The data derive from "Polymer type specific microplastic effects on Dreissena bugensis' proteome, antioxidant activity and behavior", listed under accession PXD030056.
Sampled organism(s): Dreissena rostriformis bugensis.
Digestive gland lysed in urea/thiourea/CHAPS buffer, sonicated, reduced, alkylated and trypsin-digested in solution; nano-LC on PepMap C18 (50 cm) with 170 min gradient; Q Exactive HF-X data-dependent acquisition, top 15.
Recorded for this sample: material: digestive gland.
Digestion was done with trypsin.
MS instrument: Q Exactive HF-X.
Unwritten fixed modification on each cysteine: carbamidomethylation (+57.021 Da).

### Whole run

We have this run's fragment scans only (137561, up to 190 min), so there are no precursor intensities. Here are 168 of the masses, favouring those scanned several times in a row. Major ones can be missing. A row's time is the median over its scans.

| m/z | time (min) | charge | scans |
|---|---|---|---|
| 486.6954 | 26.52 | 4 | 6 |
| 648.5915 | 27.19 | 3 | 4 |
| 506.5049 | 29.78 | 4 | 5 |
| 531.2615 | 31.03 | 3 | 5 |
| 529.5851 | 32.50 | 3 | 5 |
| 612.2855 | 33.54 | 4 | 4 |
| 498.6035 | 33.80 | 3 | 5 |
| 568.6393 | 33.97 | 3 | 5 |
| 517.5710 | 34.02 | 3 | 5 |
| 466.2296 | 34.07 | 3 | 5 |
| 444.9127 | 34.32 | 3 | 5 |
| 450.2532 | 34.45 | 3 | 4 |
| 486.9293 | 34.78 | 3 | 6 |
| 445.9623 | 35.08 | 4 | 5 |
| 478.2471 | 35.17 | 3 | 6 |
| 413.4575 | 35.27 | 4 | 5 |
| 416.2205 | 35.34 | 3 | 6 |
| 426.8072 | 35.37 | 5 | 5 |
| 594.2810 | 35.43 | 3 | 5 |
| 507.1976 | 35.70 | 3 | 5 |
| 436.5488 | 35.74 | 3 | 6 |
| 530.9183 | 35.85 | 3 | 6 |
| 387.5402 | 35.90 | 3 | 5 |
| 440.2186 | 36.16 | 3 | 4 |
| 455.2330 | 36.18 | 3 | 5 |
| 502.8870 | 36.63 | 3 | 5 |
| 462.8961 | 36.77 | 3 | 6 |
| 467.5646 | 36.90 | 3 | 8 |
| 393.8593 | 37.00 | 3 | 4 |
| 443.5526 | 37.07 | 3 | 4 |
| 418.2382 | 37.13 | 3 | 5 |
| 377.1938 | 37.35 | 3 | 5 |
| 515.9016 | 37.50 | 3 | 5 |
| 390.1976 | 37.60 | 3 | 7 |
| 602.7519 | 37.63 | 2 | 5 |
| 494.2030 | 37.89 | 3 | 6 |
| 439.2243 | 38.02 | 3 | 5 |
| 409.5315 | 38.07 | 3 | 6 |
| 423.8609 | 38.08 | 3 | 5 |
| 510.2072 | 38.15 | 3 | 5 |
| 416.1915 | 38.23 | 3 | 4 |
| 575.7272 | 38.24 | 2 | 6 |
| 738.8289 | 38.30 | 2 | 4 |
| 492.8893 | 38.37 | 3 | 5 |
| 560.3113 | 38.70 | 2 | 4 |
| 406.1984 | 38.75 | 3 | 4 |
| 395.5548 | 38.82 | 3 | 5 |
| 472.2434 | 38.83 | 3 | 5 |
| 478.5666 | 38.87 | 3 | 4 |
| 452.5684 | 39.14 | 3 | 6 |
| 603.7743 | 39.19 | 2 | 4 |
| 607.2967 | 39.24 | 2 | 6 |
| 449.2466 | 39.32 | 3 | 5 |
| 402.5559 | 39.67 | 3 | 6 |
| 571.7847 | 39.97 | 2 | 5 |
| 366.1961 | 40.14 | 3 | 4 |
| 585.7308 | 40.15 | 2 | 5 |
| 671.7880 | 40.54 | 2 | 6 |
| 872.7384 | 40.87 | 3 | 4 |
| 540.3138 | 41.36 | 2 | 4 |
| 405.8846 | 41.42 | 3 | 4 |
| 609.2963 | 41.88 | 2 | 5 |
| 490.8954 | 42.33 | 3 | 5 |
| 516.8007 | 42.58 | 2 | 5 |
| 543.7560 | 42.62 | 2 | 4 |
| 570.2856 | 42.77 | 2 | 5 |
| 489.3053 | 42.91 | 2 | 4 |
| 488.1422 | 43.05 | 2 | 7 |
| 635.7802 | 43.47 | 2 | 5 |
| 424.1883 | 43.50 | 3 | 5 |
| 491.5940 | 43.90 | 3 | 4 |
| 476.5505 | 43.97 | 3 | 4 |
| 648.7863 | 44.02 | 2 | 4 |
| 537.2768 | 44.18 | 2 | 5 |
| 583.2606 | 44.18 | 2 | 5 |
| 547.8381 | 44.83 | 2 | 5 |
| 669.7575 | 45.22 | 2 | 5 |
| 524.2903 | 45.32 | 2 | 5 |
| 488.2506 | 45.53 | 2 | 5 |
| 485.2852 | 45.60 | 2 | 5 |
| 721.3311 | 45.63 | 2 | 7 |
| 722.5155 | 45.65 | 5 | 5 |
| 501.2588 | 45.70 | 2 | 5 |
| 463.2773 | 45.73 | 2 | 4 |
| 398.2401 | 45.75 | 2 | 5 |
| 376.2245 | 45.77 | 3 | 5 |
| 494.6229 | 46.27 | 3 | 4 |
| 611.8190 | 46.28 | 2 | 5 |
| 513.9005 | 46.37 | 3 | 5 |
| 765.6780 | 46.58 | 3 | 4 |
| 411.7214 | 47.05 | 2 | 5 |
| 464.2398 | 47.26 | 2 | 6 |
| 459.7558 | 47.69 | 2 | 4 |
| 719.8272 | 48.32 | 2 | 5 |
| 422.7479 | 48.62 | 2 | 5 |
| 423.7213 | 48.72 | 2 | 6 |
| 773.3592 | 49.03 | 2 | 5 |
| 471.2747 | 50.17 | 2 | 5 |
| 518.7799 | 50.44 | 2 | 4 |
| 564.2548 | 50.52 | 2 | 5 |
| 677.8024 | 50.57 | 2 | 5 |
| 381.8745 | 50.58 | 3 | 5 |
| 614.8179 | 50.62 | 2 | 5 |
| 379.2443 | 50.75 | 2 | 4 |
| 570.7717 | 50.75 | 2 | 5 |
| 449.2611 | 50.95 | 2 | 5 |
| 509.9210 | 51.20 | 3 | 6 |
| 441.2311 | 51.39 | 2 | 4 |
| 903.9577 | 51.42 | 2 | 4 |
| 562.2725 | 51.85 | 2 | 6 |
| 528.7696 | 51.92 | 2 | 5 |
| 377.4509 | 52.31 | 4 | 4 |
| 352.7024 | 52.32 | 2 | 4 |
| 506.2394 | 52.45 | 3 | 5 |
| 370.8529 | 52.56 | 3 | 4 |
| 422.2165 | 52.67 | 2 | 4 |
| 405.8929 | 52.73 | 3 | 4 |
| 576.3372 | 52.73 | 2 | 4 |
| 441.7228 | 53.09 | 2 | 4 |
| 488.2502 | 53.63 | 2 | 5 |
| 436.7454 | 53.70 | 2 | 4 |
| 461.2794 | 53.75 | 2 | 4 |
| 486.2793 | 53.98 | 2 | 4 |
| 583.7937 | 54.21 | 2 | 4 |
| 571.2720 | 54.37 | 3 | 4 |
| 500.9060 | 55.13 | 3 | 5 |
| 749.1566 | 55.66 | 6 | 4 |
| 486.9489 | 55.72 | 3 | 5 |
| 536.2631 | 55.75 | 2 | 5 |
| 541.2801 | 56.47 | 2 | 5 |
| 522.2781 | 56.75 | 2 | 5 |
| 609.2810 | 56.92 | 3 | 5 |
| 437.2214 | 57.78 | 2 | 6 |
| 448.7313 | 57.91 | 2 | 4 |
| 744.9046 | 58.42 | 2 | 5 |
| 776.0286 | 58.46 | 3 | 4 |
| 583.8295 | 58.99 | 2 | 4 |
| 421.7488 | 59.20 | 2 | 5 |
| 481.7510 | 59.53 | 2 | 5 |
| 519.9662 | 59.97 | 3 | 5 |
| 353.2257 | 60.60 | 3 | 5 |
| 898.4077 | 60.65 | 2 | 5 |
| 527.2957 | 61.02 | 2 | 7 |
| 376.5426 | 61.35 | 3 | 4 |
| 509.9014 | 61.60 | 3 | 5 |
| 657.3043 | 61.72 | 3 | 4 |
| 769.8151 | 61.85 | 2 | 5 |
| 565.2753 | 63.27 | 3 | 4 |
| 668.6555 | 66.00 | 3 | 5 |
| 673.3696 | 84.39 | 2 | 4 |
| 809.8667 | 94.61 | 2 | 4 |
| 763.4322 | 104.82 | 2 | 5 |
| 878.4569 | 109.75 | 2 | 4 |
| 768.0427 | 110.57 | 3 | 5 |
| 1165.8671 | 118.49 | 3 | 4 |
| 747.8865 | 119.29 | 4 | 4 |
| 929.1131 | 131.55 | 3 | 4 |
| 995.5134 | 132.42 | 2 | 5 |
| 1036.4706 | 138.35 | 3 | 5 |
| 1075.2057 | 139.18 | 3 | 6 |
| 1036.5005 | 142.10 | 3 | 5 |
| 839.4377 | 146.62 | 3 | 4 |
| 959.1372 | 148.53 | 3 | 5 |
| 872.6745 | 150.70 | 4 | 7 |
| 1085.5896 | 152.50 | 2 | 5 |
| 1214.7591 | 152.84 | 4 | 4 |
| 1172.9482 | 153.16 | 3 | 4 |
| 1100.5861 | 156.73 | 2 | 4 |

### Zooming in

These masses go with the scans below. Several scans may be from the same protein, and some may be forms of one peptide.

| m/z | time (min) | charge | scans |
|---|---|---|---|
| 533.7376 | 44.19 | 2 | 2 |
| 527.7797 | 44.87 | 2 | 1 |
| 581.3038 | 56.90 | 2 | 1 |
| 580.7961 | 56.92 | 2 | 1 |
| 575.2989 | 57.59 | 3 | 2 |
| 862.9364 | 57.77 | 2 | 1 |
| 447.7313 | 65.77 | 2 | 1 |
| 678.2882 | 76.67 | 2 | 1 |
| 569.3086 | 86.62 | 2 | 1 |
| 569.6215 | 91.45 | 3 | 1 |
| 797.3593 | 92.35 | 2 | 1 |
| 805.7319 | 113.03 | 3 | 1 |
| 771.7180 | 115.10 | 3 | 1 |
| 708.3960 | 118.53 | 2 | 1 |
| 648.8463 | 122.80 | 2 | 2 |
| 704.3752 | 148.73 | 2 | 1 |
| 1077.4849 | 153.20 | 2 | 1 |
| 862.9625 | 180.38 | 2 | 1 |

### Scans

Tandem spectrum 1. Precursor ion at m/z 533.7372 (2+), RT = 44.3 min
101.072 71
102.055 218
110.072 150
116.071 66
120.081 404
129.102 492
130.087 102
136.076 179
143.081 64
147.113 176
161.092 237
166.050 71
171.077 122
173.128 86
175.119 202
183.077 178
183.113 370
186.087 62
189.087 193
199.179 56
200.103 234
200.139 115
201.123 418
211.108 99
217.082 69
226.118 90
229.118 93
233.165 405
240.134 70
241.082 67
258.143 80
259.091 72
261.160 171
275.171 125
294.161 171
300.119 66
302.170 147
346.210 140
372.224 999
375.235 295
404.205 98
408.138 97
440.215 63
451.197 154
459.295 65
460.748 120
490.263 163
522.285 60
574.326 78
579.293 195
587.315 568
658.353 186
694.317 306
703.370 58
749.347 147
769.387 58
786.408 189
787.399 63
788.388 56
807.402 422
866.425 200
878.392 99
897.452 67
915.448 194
Suggested sequence: TSEDFDPGAK
How sure: 0.99
Protein: Angiotensin-converting enzyme (DPMN_080196, A0A9D3YV62, Dreissena polymorpha)
Fragment ions:
ion	m/z
imm. E	102.055
imm. F	120.081
y1-H2O+	129.102
y1-NH3+	130.087
y1+	147.113
a2+	161.092
b2-H2O+	171.077
b2+	189.087
y2-H2O+	200.139
y2-NH3+	201.123
internal-PGA	226.118
y3-NH3+	258.143
y3+	275.171
b3-H2O+	300.119
y4+	372.224
y7+	749.347
y8+	878.392
Probably mixed in: EVEEAKEQAPDSLR, charge 3, m/z 534.27; its peaks: y1+ 175.119, b2+ 229.118, y3+ 375.235, y4+ 490.263, y5+ 587.315, y6+ 658.353, y7+ 786.408, y8+ 915.448

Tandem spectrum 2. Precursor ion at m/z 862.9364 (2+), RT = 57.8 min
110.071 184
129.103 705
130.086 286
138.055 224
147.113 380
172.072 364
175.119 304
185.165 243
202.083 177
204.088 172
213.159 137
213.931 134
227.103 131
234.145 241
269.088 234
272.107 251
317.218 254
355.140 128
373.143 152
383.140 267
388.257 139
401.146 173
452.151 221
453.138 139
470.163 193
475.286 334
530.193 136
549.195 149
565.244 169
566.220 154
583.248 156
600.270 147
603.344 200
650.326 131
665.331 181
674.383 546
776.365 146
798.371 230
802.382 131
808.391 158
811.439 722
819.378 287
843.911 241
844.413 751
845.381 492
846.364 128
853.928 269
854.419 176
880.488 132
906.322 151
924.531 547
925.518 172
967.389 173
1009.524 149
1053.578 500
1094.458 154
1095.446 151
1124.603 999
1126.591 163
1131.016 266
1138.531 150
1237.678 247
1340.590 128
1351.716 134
Suggested sequence: GNNSNLAELHAQSAGLK picked at isotope +1
How sure: 0.98
Protein: Acyl-coenzyme A oxidase (DPMN_128304, A0A9D4JVL9, Dreissena polymorpha)
Fragment ions:
ion	m/z
imm. H	110.071
y1-H2O+	129.103
y1-NH3+	130.086
y1+	147.113
b2+	172.072
internal-NS	202.083
b3-NH3+	269.088
y3+	317.218
b4-H2O+	355.140
b4+	373.143
y4+	388.257
b5-NH3+	470.163
y5+	475.286
b6-NH3+	583.248
b6+	600.270
y6+	603.344
y7+	674.383
y8+	811.439
p-NH3++	853.928
y9+	924.531
y10+	1053.578
y11+	1124.603
y12+	1237.678
y13+	1351.716

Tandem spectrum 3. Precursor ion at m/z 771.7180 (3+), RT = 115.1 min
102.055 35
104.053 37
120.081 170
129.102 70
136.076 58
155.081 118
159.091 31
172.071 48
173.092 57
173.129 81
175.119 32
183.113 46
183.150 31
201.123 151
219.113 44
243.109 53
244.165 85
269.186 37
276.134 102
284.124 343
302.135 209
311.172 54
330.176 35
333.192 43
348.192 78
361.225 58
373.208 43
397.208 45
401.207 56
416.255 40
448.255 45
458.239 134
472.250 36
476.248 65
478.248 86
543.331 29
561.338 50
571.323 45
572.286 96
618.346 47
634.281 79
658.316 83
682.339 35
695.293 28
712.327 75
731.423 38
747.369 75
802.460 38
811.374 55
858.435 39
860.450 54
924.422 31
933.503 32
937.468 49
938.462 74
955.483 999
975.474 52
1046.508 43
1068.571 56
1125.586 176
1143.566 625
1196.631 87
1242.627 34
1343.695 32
Suggested sequence: NGANPGFHEAIGDVMALSVSTPK picked at isotope +1
How sure: 0.80
Protein: Angiotensin-converting enzyme (DPMN_080196, A0A9D3YV62, Dreissena polymorpha), if the peptide is right
Fragment ions:
ion	m/z
imm. E	102.055
imm. M	104.053
imm. F	120.081
y1-H2O+	129.102
b2+	172.071
b3+	243.109
y2+	244.165
y6+	618.346
y7+	731.423
y8+	802.460
y9+	933.503
b20-H2O++	975.474

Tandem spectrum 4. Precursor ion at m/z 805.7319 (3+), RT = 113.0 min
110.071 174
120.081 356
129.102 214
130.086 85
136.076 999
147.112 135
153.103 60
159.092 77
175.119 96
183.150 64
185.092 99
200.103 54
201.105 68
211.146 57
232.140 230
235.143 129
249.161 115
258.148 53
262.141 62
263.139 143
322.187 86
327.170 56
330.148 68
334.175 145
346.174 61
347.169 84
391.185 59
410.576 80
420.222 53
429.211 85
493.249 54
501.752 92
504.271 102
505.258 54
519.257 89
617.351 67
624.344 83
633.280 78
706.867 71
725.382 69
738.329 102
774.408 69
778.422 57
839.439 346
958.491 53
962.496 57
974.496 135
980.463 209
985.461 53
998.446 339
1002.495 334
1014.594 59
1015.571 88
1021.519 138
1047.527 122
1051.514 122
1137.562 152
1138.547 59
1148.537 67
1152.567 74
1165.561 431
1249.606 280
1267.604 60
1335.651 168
Suggested sequence: QRPIETNYYPMTTMAILEDK picked at isotope +1
How sure: 0.99
Protein: Alpha-mannosidase (DPMN_138866, A0A9D4JK88, Dreissena polymorpha)
Fragment ions:
ion	m/z
y1-H2O+	129.102
y1-NH3+	130.086
imm. Y	136.076
y1+	147.112
internal-PI-CO	183.150
internal-PI	211.146
y2+	262.141
internal-PMT	330.148
y3+	391.185
b7++	420.222
b8-NH3++	493.249
b8++	501.752
y4+	504.271
y5+	617.351
b5+	624.344
b6+	725.382
b7+	839.439
b8-NH3+	985.461
b8+	1002.495
y9+	1021.519
a9+	1137.562
b9-NH3+	1148.537
y10+	1152.567
b9+	1165.561
y11+	1249.606

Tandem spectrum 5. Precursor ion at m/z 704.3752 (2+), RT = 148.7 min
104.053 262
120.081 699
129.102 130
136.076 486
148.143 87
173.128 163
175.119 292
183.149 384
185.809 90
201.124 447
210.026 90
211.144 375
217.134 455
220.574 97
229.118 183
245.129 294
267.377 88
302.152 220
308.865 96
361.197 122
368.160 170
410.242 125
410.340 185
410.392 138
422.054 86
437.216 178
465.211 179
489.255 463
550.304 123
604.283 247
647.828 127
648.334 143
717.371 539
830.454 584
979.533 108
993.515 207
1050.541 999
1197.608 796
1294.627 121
Suggested sequence: LPFGYLIDQWR
How sure: 0.99
Protein: Angiotensin-converting enzyme (DPMN_080196, A0A9D3YV62, Dreissena polymorpha)
Fragment ions:
ion	m/z
imm. F	120.081
imm. Y	136.076
y1+	175.119
a2+	183.149
internal-ID-CO	201.124
b2+	211.144
internal-PF-CO	217.134
internal-ID	229.118
internal-PF	245.129
internal-PFG	302.152
y2+	361.197
internal-FGY	368.160
internal-PFGY	465.211
y3+	489.255
y4+	604.283
y10++	647.828
y10++ iso1	648.334
y5+	717.371
y6+	830.454
y7+	993.515
y8+	1050.541
y9+	1197.608

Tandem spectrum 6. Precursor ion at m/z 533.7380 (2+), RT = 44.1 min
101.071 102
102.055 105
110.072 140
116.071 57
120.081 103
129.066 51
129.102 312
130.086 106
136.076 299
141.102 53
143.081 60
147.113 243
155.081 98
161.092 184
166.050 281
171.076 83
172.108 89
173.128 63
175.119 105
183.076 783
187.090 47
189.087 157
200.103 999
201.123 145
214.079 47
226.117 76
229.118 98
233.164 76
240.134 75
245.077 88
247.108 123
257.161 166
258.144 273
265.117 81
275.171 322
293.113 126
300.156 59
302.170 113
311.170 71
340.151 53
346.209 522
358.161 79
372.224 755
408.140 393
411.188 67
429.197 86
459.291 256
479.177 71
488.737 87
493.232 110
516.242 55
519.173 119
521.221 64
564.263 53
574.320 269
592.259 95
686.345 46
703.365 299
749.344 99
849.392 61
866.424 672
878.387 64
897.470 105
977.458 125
Same precursor as scan 1 and at about the same time. The peaks in common include scan 1's b2+, y1+, y3+, y4+, y7+ and y8+.
Suggested sequence: TSEDFDPGAK
How sure: 0.99
Protein: Angiotensin-converting enzyme (DPMN_080196, A0A9D3YV62, Dreissena polymorpha)
Fragment ions:
ion	m/z
imm. E	102.055
imm. F	120.081
y1-H2O+	129.102
y1-NH3+	130.086
y1+	147.113
a2+	161.092
b2-H2O+	171.076
b2+	189.087
y2-NH3+	201.123
internal-PGA	226.117
y3-H2O+	257.161
y3-NH3+	258.144
y3+	275.171
y4+	372.224
internal-SEDF	479.177
y7+	749.344
y8+	878.387
Probably mixed in: AQYEDIAQK, charge 2, m/z 533.26; its peaks: b2+ 200.103, y3+ 346.209, y4+ 459.291, y5+ 574.320, y6+ 703.365, y7+ 866.424

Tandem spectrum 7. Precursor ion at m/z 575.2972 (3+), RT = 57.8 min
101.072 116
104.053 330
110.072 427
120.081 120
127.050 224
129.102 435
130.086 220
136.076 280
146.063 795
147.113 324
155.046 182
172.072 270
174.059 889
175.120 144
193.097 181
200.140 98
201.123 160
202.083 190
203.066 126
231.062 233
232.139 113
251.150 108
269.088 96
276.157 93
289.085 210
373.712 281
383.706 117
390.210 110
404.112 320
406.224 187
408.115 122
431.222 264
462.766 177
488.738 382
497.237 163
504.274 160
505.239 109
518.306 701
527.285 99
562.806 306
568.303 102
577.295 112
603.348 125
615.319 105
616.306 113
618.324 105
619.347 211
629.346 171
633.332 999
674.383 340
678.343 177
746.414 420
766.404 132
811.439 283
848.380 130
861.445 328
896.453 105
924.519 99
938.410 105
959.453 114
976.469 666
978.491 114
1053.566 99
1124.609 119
Suggested sequence: GNNSNLAELHAQSAGLK
How sure: 0.99
Protein: Acyl-coenzyme A oxidase (DPMN_128304, A0A9D4JVL9, Dreissena polymorpha)
Fragment ions:
ion	m/z
imm. Q	101.072
imm. H	110.072
y1-H2O+	129.102
y1-NH3+	130.086
y1+	147.113
b2-NH3+	155.046
b2+	172.072
b3-NH3+	269.088
y8++	406.224
y9++	462.766
y10++	527.285
y11++	562.806
y6+	603.348
y12++	619.347
y7+	674.383
y8+	811.439
y9+	924.519
y10+	1053.566
y11+	1124.609

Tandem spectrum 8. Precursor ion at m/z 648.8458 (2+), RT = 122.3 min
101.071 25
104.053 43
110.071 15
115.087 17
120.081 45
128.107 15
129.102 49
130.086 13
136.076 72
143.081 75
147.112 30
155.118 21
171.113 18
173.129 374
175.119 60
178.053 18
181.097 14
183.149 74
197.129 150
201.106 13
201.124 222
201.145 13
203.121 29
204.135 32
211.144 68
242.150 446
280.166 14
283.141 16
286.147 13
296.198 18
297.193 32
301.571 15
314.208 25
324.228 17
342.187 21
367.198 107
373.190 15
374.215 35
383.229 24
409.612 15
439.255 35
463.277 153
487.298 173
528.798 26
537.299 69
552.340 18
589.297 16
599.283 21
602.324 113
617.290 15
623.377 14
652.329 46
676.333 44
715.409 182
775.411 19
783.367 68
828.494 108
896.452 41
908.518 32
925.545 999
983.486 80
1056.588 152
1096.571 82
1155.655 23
Suggested sequence: TVLSLMDGIYGK
How sure: 0.99
Protein: Angiotensin-converting enzyme (DPMN_080196, A0A9D3YV62, Dreissena polymorpha)
Fragment ions:
ion	m/z
imm. M	104.053
y1-H2O+	129.102
y1-NH3+	130.086
imm. Y	136.076
y1+	147.112
a2+	173.129
b2+	201.124
y2+	204.135
b3-H2O+	296.198
b3+	314.208
y3+	367.198
b4-H2O+	383.229
y5+	537.299
y6+	652.329
y7+	783.367
y8+	896.452
y9+	983.486
y10+	1096.571

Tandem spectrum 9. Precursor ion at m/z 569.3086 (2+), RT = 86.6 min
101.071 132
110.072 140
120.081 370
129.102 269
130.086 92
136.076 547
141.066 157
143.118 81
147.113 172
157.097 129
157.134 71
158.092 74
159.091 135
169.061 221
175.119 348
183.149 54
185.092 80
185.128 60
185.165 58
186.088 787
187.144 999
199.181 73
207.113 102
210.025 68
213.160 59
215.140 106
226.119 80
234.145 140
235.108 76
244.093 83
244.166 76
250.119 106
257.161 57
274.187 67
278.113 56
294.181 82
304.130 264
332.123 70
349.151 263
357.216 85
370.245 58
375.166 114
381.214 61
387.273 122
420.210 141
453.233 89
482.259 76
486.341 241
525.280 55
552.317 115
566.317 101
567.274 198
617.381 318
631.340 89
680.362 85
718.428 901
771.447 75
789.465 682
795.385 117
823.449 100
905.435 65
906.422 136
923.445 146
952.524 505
Suggested sequence: ANYATMVLVR
How sure: 0.99
Protein: Acyl-coenzyme A oxidase (DPMN_128304, A0A9D4JVL9, Dreissena polymorpha)
Fragment ions:
ion	m/z
imm. Y	136.076
a2+	158.092
b2-NH3+	169.061
y1+	175.119
internal-VL-CO	185.165
b2+	186.088
internal-YA-CO	207.113
internal-VL	213.160
internal-YA	235.108
internal-NY-CO	250.119
y2-NH3+	257.161
y2+	274.187
internal-NY	278.113
b3-NH3+	332.123
b3+	349.151
y3-NH3+	370.245
y3+	387.273
y4+	486.341
y9-NH3++	525.280
y5+	617.381
y6+	718.428
y7+	789.465
y8+	952.524

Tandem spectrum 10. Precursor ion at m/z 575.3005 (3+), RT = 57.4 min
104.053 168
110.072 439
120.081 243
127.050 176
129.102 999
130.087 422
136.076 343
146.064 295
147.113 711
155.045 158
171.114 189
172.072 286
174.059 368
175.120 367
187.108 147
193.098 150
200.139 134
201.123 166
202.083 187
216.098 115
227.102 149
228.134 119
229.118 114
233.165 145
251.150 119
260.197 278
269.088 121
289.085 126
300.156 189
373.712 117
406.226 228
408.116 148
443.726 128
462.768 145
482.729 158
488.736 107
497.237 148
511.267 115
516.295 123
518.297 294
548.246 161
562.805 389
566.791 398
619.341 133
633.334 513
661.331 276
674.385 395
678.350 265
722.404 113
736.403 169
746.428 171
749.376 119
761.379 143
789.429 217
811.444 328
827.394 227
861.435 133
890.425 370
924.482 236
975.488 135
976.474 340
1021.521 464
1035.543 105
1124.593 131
The same precursor as scan 7 and at about the same time. Recurring here: scan 7's y1+, y7+, y8+, y8++, y9++, y11+, y11++ and y12++.
Suggested sequence: GNNSNLAELHAQSAGLK
How sure: 0.90
Protein: Acyl-coenzyme A oxidase (DPMN_128304, A0A9D4JVL9, Dreissena polymorpha)
Fragment ions:
ion	m/z
imm. H	110.072
y1-H2O+	129.102
y1-NH3+	130.087
y1+	147.113
b2-NH3+	155.045
b2+	172.072
internal-SAG	216.098
y2+	260.197
b3-NH3+	269.088
y8++	406.226
y9++	462.768
y11++	562.805
y12++	619.341
y7+	674.385
y8+	811.444
y11+	1124.593

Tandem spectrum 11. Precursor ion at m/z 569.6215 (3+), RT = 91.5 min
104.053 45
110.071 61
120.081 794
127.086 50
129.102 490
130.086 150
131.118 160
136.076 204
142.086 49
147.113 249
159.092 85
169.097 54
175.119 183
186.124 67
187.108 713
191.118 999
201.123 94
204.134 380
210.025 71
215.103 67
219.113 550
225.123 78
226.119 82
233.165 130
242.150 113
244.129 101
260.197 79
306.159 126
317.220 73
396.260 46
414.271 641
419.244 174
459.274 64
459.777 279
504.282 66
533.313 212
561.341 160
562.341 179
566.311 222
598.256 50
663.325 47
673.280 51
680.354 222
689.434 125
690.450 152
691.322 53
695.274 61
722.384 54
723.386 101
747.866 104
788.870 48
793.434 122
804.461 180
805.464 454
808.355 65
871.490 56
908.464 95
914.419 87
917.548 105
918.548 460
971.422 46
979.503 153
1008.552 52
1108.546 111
Suggested sequence: LQNDKEADLNFLMR
How sure: 0.99
Protein: Angiotensin-converting enzyme (DPMN_080196, A0A9D3YV62, Dreissena polymorpha)
Fragment ions:
ion	m/z
imm. M	104.053
imm. F	120.081
y1+	175.119
b2-NH3+	225.123
b2+	242.150
y2+	306.159
y3+	419.244
y4+	566.311
y5-NH3+	663.325
y5+	680.354
y13-NH3++	788.870
y6+	793.434
y7+	908.464
b8+	914.419
y8+	979.503
y9+	1108.546

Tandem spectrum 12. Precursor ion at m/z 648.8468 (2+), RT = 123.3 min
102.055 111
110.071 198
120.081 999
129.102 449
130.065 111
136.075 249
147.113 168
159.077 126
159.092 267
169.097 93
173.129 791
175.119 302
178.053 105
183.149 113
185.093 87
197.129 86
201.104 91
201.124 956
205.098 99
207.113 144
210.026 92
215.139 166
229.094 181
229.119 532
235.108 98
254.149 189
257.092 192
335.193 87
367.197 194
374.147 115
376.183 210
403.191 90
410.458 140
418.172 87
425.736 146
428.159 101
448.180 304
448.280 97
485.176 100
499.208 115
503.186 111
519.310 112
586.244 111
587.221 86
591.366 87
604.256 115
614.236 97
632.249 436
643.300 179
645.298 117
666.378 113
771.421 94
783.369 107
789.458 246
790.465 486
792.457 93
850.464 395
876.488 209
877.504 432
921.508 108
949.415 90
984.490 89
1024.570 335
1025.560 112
The same precursor as scan 8. The peaks in common include scan 8's b2+, y1+, y3+ and y7+.
Suggested sequence: TVLSLMDGIYGK
How sure: 0.90
Protein: Angiotensin-converting enzyme (DPMN_080196, A0A9D3YV62, Dreissena polymorpha)
Fragment ions:
ion	m/z
y1-H2O+	129.102
imm. Y	136.075
y1+	147.113
a2+	173.129
b2+	201.124
y3+	367.197
y7+	783.369

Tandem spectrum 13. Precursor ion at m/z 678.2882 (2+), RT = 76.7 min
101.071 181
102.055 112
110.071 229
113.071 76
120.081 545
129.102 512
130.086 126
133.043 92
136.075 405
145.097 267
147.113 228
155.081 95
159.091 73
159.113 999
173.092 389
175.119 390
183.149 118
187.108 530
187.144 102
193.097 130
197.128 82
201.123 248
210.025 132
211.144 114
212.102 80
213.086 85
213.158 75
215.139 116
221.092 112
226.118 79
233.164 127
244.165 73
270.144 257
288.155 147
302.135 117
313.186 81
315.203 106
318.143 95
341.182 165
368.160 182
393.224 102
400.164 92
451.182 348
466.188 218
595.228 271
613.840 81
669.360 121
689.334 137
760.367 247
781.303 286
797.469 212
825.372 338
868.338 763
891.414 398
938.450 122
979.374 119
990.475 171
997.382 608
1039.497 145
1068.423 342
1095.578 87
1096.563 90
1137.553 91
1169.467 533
Suggested sequence: not identified

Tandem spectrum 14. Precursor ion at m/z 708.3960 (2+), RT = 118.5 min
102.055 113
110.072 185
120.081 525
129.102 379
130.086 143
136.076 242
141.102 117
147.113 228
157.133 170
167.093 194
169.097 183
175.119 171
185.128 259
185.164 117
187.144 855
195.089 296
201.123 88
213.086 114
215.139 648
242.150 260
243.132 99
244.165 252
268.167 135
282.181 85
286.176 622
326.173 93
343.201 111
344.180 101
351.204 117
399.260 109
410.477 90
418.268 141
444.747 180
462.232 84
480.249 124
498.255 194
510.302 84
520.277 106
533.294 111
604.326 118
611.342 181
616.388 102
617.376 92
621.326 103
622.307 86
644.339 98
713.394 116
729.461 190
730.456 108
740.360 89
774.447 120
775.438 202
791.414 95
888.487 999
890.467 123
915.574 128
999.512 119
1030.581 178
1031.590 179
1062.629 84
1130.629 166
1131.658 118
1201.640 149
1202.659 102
Suggested sequence: TLALEPGLTEIMK
How sure: 0.99
Protein: Angiotensin-converting enzyme (DPMN_080196, A0A9D3YV62, Dreissena polymorpha)
Fragment ions:
ion	m/z
imm. E	102.055
y1-H2O+	129.102
y1-NH3+	130.086
y1+	147.113
a2+	187.144
b2+	215.139
b3-H2O+	268.167
b3+	286.176
internal-LTE-H2O	326.173
internal-LTE	344.180
b4+	399.260
y8++	444.747
internal-PGLTE	498.255
y4+	520.277
internal-PGLTEI	611.342
y5+	621.326
y8+	888.487
y9-H2O+	999.512
y11+	1201.640

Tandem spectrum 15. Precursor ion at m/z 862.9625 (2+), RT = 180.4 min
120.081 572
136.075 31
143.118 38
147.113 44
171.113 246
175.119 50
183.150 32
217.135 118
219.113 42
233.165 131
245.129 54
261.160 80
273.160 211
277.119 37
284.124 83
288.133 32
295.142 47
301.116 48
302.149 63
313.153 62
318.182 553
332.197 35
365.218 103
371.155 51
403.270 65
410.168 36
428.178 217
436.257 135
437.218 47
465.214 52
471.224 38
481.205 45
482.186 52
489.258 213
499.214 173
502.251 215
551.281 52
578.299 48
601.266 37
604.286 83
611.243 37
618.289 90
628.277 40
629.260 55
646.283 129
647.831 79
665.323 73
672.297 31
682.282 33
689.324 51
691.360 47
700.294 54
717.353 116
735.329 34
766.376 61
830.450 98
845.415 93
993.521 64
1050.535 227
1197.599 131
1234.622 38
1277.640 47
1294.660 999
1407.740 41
Relative to scan 5, the neutral mass is about 317.17 Da heavier. Recurring here: scan 5's y1+, y3+, y4+, y6+, y7+, y8+, y9+ and y10++.
Suggested sequence: VAFLPFGYLIDQWR
How sure: 0.99
Protein: Angiotensin-converting enzyme (DPMN_080196, A0A9D3YV62, Dreissena polymorpha)
Fragment ions:
ion	m/z
imm. F	120.081
imm. Y	136.075
a2+	143.118
b2+	171.113
y1+	175.119
internal-PF-CO	217.135
internal-AF	219.113
internal-FL-CO	233.165
internal-PF	245.129
internal-FL	261.160
internal-PFG	302.149
b3+	318.182
internal-AFL	332.197
internal-PFGY	465.214
y3+	489.258
internal-PFGYL	578.299
y4+	604.286
y10++	647.831
y6+	830.450
y7+	993.521
y8+	1050.535
y9+	1197.599
y10-NH3+	1277.640
y10+	1294.660
y11+	1407.740

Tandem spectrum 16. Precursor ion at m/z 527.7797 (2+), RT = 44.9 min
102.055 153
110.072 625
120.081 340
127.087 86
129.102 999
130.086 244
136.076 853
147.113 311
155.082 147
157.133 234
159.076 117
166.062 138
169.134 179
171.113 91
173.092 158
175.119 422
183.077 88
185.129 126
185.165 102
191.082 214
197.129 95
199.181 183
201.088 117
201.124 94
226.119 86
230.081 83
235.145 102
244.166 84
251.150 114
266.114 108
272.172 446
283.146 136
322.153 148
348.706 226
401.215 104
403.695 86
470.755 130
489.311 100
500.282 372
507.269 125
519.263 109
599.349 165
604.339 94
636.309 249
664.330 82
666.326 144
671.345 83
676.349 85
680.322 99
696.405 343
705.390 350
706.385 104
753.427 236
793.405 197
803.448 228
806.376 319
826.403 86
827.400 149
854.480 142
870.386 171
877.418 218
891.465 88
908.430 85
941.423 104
Suggested sequence: EATGPVVEPR
How sure: 0.99
Protein: Alpha-mannosidase (DPMN_138866, A0A9D4JK88, Dreissena polymorpha)
Fragment ions:
ion	m/z
a1+	102.055
a2+	173.092
y1+	175.119
b2-H2O+	183.077
b2+	201.088
y2+	272.172
y6++	348.706
y3+	401.215
y4+	500.282
p-NH3++	519.263
y5+	599.349
y6+	696.405
y7+	753.427
y8+	854.480

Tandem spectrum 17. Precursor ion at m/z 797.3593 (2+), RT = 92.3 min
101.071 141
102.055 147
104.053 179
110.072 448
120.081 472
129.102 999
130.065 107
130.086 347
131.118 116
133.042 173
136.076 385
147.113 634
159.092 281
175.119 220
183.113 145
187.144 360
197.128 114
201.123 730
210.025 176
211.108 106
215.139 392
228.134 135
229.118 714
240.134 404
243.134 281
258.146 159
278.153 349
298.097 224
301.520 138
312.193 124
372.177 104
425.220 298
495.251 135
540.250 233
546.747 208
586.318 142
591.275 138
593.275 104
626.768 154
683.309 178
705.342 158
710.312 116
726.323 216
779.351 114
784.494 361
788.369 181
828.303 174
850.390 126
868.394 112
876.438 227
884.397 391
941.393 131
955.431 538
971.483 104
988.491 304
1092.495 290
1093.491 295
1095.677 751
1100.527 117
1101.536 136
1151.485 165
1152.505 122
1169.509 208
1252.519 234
Suggested sequence: EVICHASAWDFMK
How sure: 0.99
Protein: Angiotensin-converting enzyme (DPMN_080196, A0A9D3YV62, Dreissena polymorpha)
Fragment ions:
ion	m/z
a1+	102.055
imm. M	104.053
imm. H	110.072
imm. F	120.081
y1-H2O+	129.102
y1-NH3+	130.086
imm. C(cam)	133.042
y1+	147.113
imm. W	159.092
a2+	201.123
b2-H2O+	211.108
b2+	229.118
y2+	278.153
internal-CH	298.097
y3+	425.220
y4+	540.250
y9++	546.747
y10++	626.768
y11++	683.309
y5+	726.323
b7-H2O+	779.351
p-H2O++	788.369
b8-H2O+	850.390
b8+	868.394
y7+	884.397
y8+	955.431
y9+	1092.495
y9+ iso1	1093.491
b10-H2O+	1151.485
b10+	1169.509
y10+	1252.519

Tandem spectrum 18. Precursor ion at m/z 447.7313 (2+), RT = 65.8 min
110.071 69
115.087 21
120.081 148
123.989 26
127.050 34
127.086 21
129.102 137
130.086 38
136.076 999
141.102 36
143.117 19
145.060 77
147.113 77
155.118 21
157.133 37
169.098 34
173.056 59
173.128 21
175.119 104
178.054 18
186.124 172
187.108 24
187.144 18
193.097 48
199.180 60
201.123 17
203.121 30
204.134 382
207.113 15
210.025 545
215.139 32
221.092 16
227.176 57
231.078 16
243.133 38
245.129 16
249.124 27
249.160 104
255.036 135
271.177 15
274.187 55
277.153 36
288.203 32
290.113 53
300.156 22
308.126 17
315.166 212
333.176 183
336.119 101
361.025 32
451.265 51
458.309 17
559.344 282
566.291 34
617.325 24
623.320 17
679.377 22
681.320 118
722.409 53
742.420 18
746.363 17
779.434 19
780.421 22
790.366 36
Suggested sequence: DGYILEGK
How sure: 0.99
Protein: 40S ribosomal protein S8 (DPMN_156012, A0A9D4FUT1, Dreissena polymorpha)
Fragment ions:
ion	m/z
y1-H2O+	129.102
y1-NH3+	130.086
imm. Y	136.076
a2+	145.060
y1+	147.113
b2+	173.056
y2-H2O+	186.124
y2-NH3+	187.108
internal-GY-CO	193.097
internal-IL-CO	199.180
y2+	204.134
internal-LE-CO	215.139
internal-GY	221.092
internal-IL	227.176
internal-LE	243.133
internal-YI-CO	249.160
internal-YI	277.153
internal-LEG	300.156
a3+	308.126
y3-H2O+	315.166
y3+	333.176
b3+	336.119
y5+	559.344
y6+	722.409
y7+	779.434

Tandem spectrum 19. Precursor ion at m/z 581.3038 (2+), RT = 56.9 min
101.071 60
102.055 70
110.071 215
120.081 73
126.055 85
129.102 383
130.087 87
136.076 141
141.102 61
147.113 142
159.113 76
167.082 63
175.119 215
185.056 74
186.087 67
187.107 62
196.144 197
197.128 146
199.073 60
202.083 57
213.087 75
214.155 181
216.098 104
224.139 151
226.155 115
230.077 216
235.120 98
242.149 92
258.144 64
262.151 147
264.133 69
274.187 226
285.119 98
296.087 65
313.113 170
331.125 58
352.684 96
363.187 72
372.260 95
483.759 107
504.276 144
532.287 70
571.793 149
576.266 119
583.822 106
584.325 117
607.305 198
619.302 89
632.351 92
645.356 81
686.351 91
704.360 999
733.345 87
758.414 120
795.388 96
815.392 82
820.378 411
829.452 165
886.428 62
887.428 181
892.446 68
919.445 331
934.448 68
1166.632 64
Suggested sequence: QLVSNDLESR picked at isotope +1
How sure: 0.99
Protein: Alpha-mannosidase (DPMN_138866, A0A9D4JK88, Dreissena polymorpha)
Fragment ions:
ion	m/z
a1+	101.071
imm. E	102.055
y1+	175.119
a2+	214.155
b2-H2O+	224.139
b2+	242.149
y2+	262.151
y4+	504.276
p-H2O++	571.793
y5+	619.302
y6+	733.345
y7+	820.378
y8+	919.445

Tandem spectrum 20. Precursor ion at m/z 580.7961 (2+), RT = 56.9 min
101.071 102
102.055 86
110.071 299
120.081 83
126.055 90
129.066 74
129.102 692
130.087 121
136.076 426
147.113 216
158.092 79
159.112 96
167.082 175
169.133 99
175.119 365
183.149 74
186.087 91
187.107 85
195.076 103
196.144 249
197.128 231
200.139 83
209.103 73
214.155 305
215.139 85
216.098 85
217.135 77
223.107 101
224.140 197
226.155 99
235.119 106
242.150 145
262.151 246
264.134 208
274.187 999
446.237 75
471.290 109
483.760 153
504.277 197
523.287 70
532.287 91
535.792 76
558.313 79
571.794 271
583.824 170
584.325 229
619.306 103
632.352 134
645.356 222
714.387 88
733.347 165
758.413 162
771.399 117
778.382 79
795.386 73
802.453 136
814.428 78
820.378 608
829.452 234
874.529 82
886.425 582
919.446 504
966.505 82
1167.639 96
Suggested sequence: QLVSNDLESR
How sure: 0.99
Protein: Alpha-mannosidase (DPMN_138866, A0A9D4JK88, Dreissena polymorpha)
Fragment ions:
ion	m/z
a1+	101.071
imm. E	102.055
y1-NH3+	158.092
y1+	175.119
a2+	214.155
b2-H2O+	224.140
b2+	242.150
y2+	262.151
y4+	504.277
p-H2O++	571.794
y5+	619.306
y6+	733.347
y7+	820.378
y8+	919.446

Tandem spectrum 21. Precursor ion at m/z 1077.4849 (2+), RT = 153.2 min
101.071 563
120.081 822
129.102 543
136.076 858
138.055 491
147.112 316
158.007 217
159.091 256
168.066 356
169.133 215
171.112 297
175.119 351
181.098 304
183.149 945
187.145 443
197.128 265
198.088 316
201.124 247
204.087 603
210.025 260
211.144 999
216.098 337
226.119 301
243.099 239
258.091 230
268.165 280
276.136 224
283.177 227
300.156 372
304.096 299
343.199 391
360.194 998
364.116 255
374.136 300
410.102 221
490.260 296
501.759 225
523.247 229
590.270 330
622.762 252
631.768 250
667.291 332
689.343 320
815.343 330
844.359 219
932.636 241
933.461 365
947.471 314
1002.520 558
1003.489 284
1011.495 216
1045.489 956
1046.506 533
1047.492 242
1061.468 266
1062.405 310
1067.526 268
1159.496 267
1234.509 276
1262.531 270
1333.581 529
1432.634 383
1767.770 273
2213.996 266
Suggested sequence: unidentified

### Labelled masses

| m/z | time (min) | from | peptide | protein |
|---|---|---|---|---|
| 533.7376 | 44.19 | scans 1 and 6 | TSEDFDPGAK | Angiotensin-converting enzyme (A0A9D3YV62) |
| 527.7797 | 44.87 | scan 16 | EATGPVVEPR | Alpha-mannosidase (A0A9D4JK88) |
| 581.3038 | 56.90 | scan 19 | QLVSNDLESR picked at isotope +1 | Alpha-mannosidase (A0A9D4JK88) |
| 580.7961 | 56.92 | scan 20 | QLVSNDLESR | Alpha-mannosidase (A0A9D4JK88) |
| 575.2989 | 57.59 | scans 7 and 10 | GNNSNLAELHAQSAGLK | Acyl-coenzyme A oxidase (A0A9D4JVL9) |
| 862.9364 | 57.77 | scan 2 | GNNSNLAELHAQSAGLK picked at isotope +1 | Acyl-coenzyme A oxidase (A0A9D4JVL9) |
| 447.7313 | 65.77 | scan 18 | DGYILEGK | 40S ribosomal protein S8 (A0A9D4FUT1) |
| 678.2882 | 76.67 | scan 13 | unknown | - |
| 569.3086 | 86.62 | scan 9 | ANYATMVLVR | Acyl-coenzyme A oxidase (A0A9D4JVL9) |
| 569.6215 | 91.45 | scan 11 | LQNDKEADLNFLMR | Angiotensin-converting enzyme (A0A9D3YV62) |
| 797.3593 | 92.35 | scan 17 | EVICHASAWDFMK | Angiotensin-converting enzyme (A0A9D3YV62) |
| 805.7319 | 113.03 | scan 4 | QRPIETNYYPMTTMAILEDK picked at isotope +1 | Alpha-mannosidase (A0A9D4JK88) |
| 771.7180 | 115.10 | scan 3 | NGANPGFHEAIGDVMALSVSTPK picked at isotope +1 (uncertain) | Angiotensin-converting enzyme (A0A9D3YV62), if the peptide is right |
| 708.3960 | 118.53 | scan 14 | TLALEPGLTEIMK | Angiotensin-converting enzyme (A0A9D3YV62) |
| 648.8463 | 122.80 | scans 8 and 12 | TVLSLMDGIYGK | Angiotensin-converting enzyme (A0A9D3YV62) |
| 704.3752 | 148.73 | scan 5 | LPFGYLIDQWR | Angiotensin-converting enzyme (A0A9D3YV62) |
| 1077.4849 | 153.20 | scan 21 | unknown | - |
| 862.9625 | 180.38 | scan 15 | VAFLPFGYLIDQWR | Angiotensin-converting enzyme (A0A9D3YV62) |

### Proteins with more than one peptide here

- Scans 1, 5, 6, 8, 11, 12, 14, 15 and 17: 7 peptides of Angiotensin-converting enzyme (DPMN_080196, A0A9D3YV62, Dreissena polymorpha). These scans cover residues 123-134, 338-350, 425-438, 444-457, 491-500 and 736-748 of its 1823 residues. Scan 3 may belong here too.
- Scans 2, 7, 9 and 10: 2 peptides of Acyl-coenzyme A oxidase (DPMN_128304, A0A9D4JVL9, Dreissena polymorpha). These scans cover residues 244-253 and 333-349 of its 432 residues.
- Scans 4, 16, 19 and 20: 3 peptides of Alpha-mannosidase (DPMN_138866, A0A9D4JK88, Dreissena polymorpha). These scans cover residues 844-863, 923-932 and 986-995 of its 1078 residues.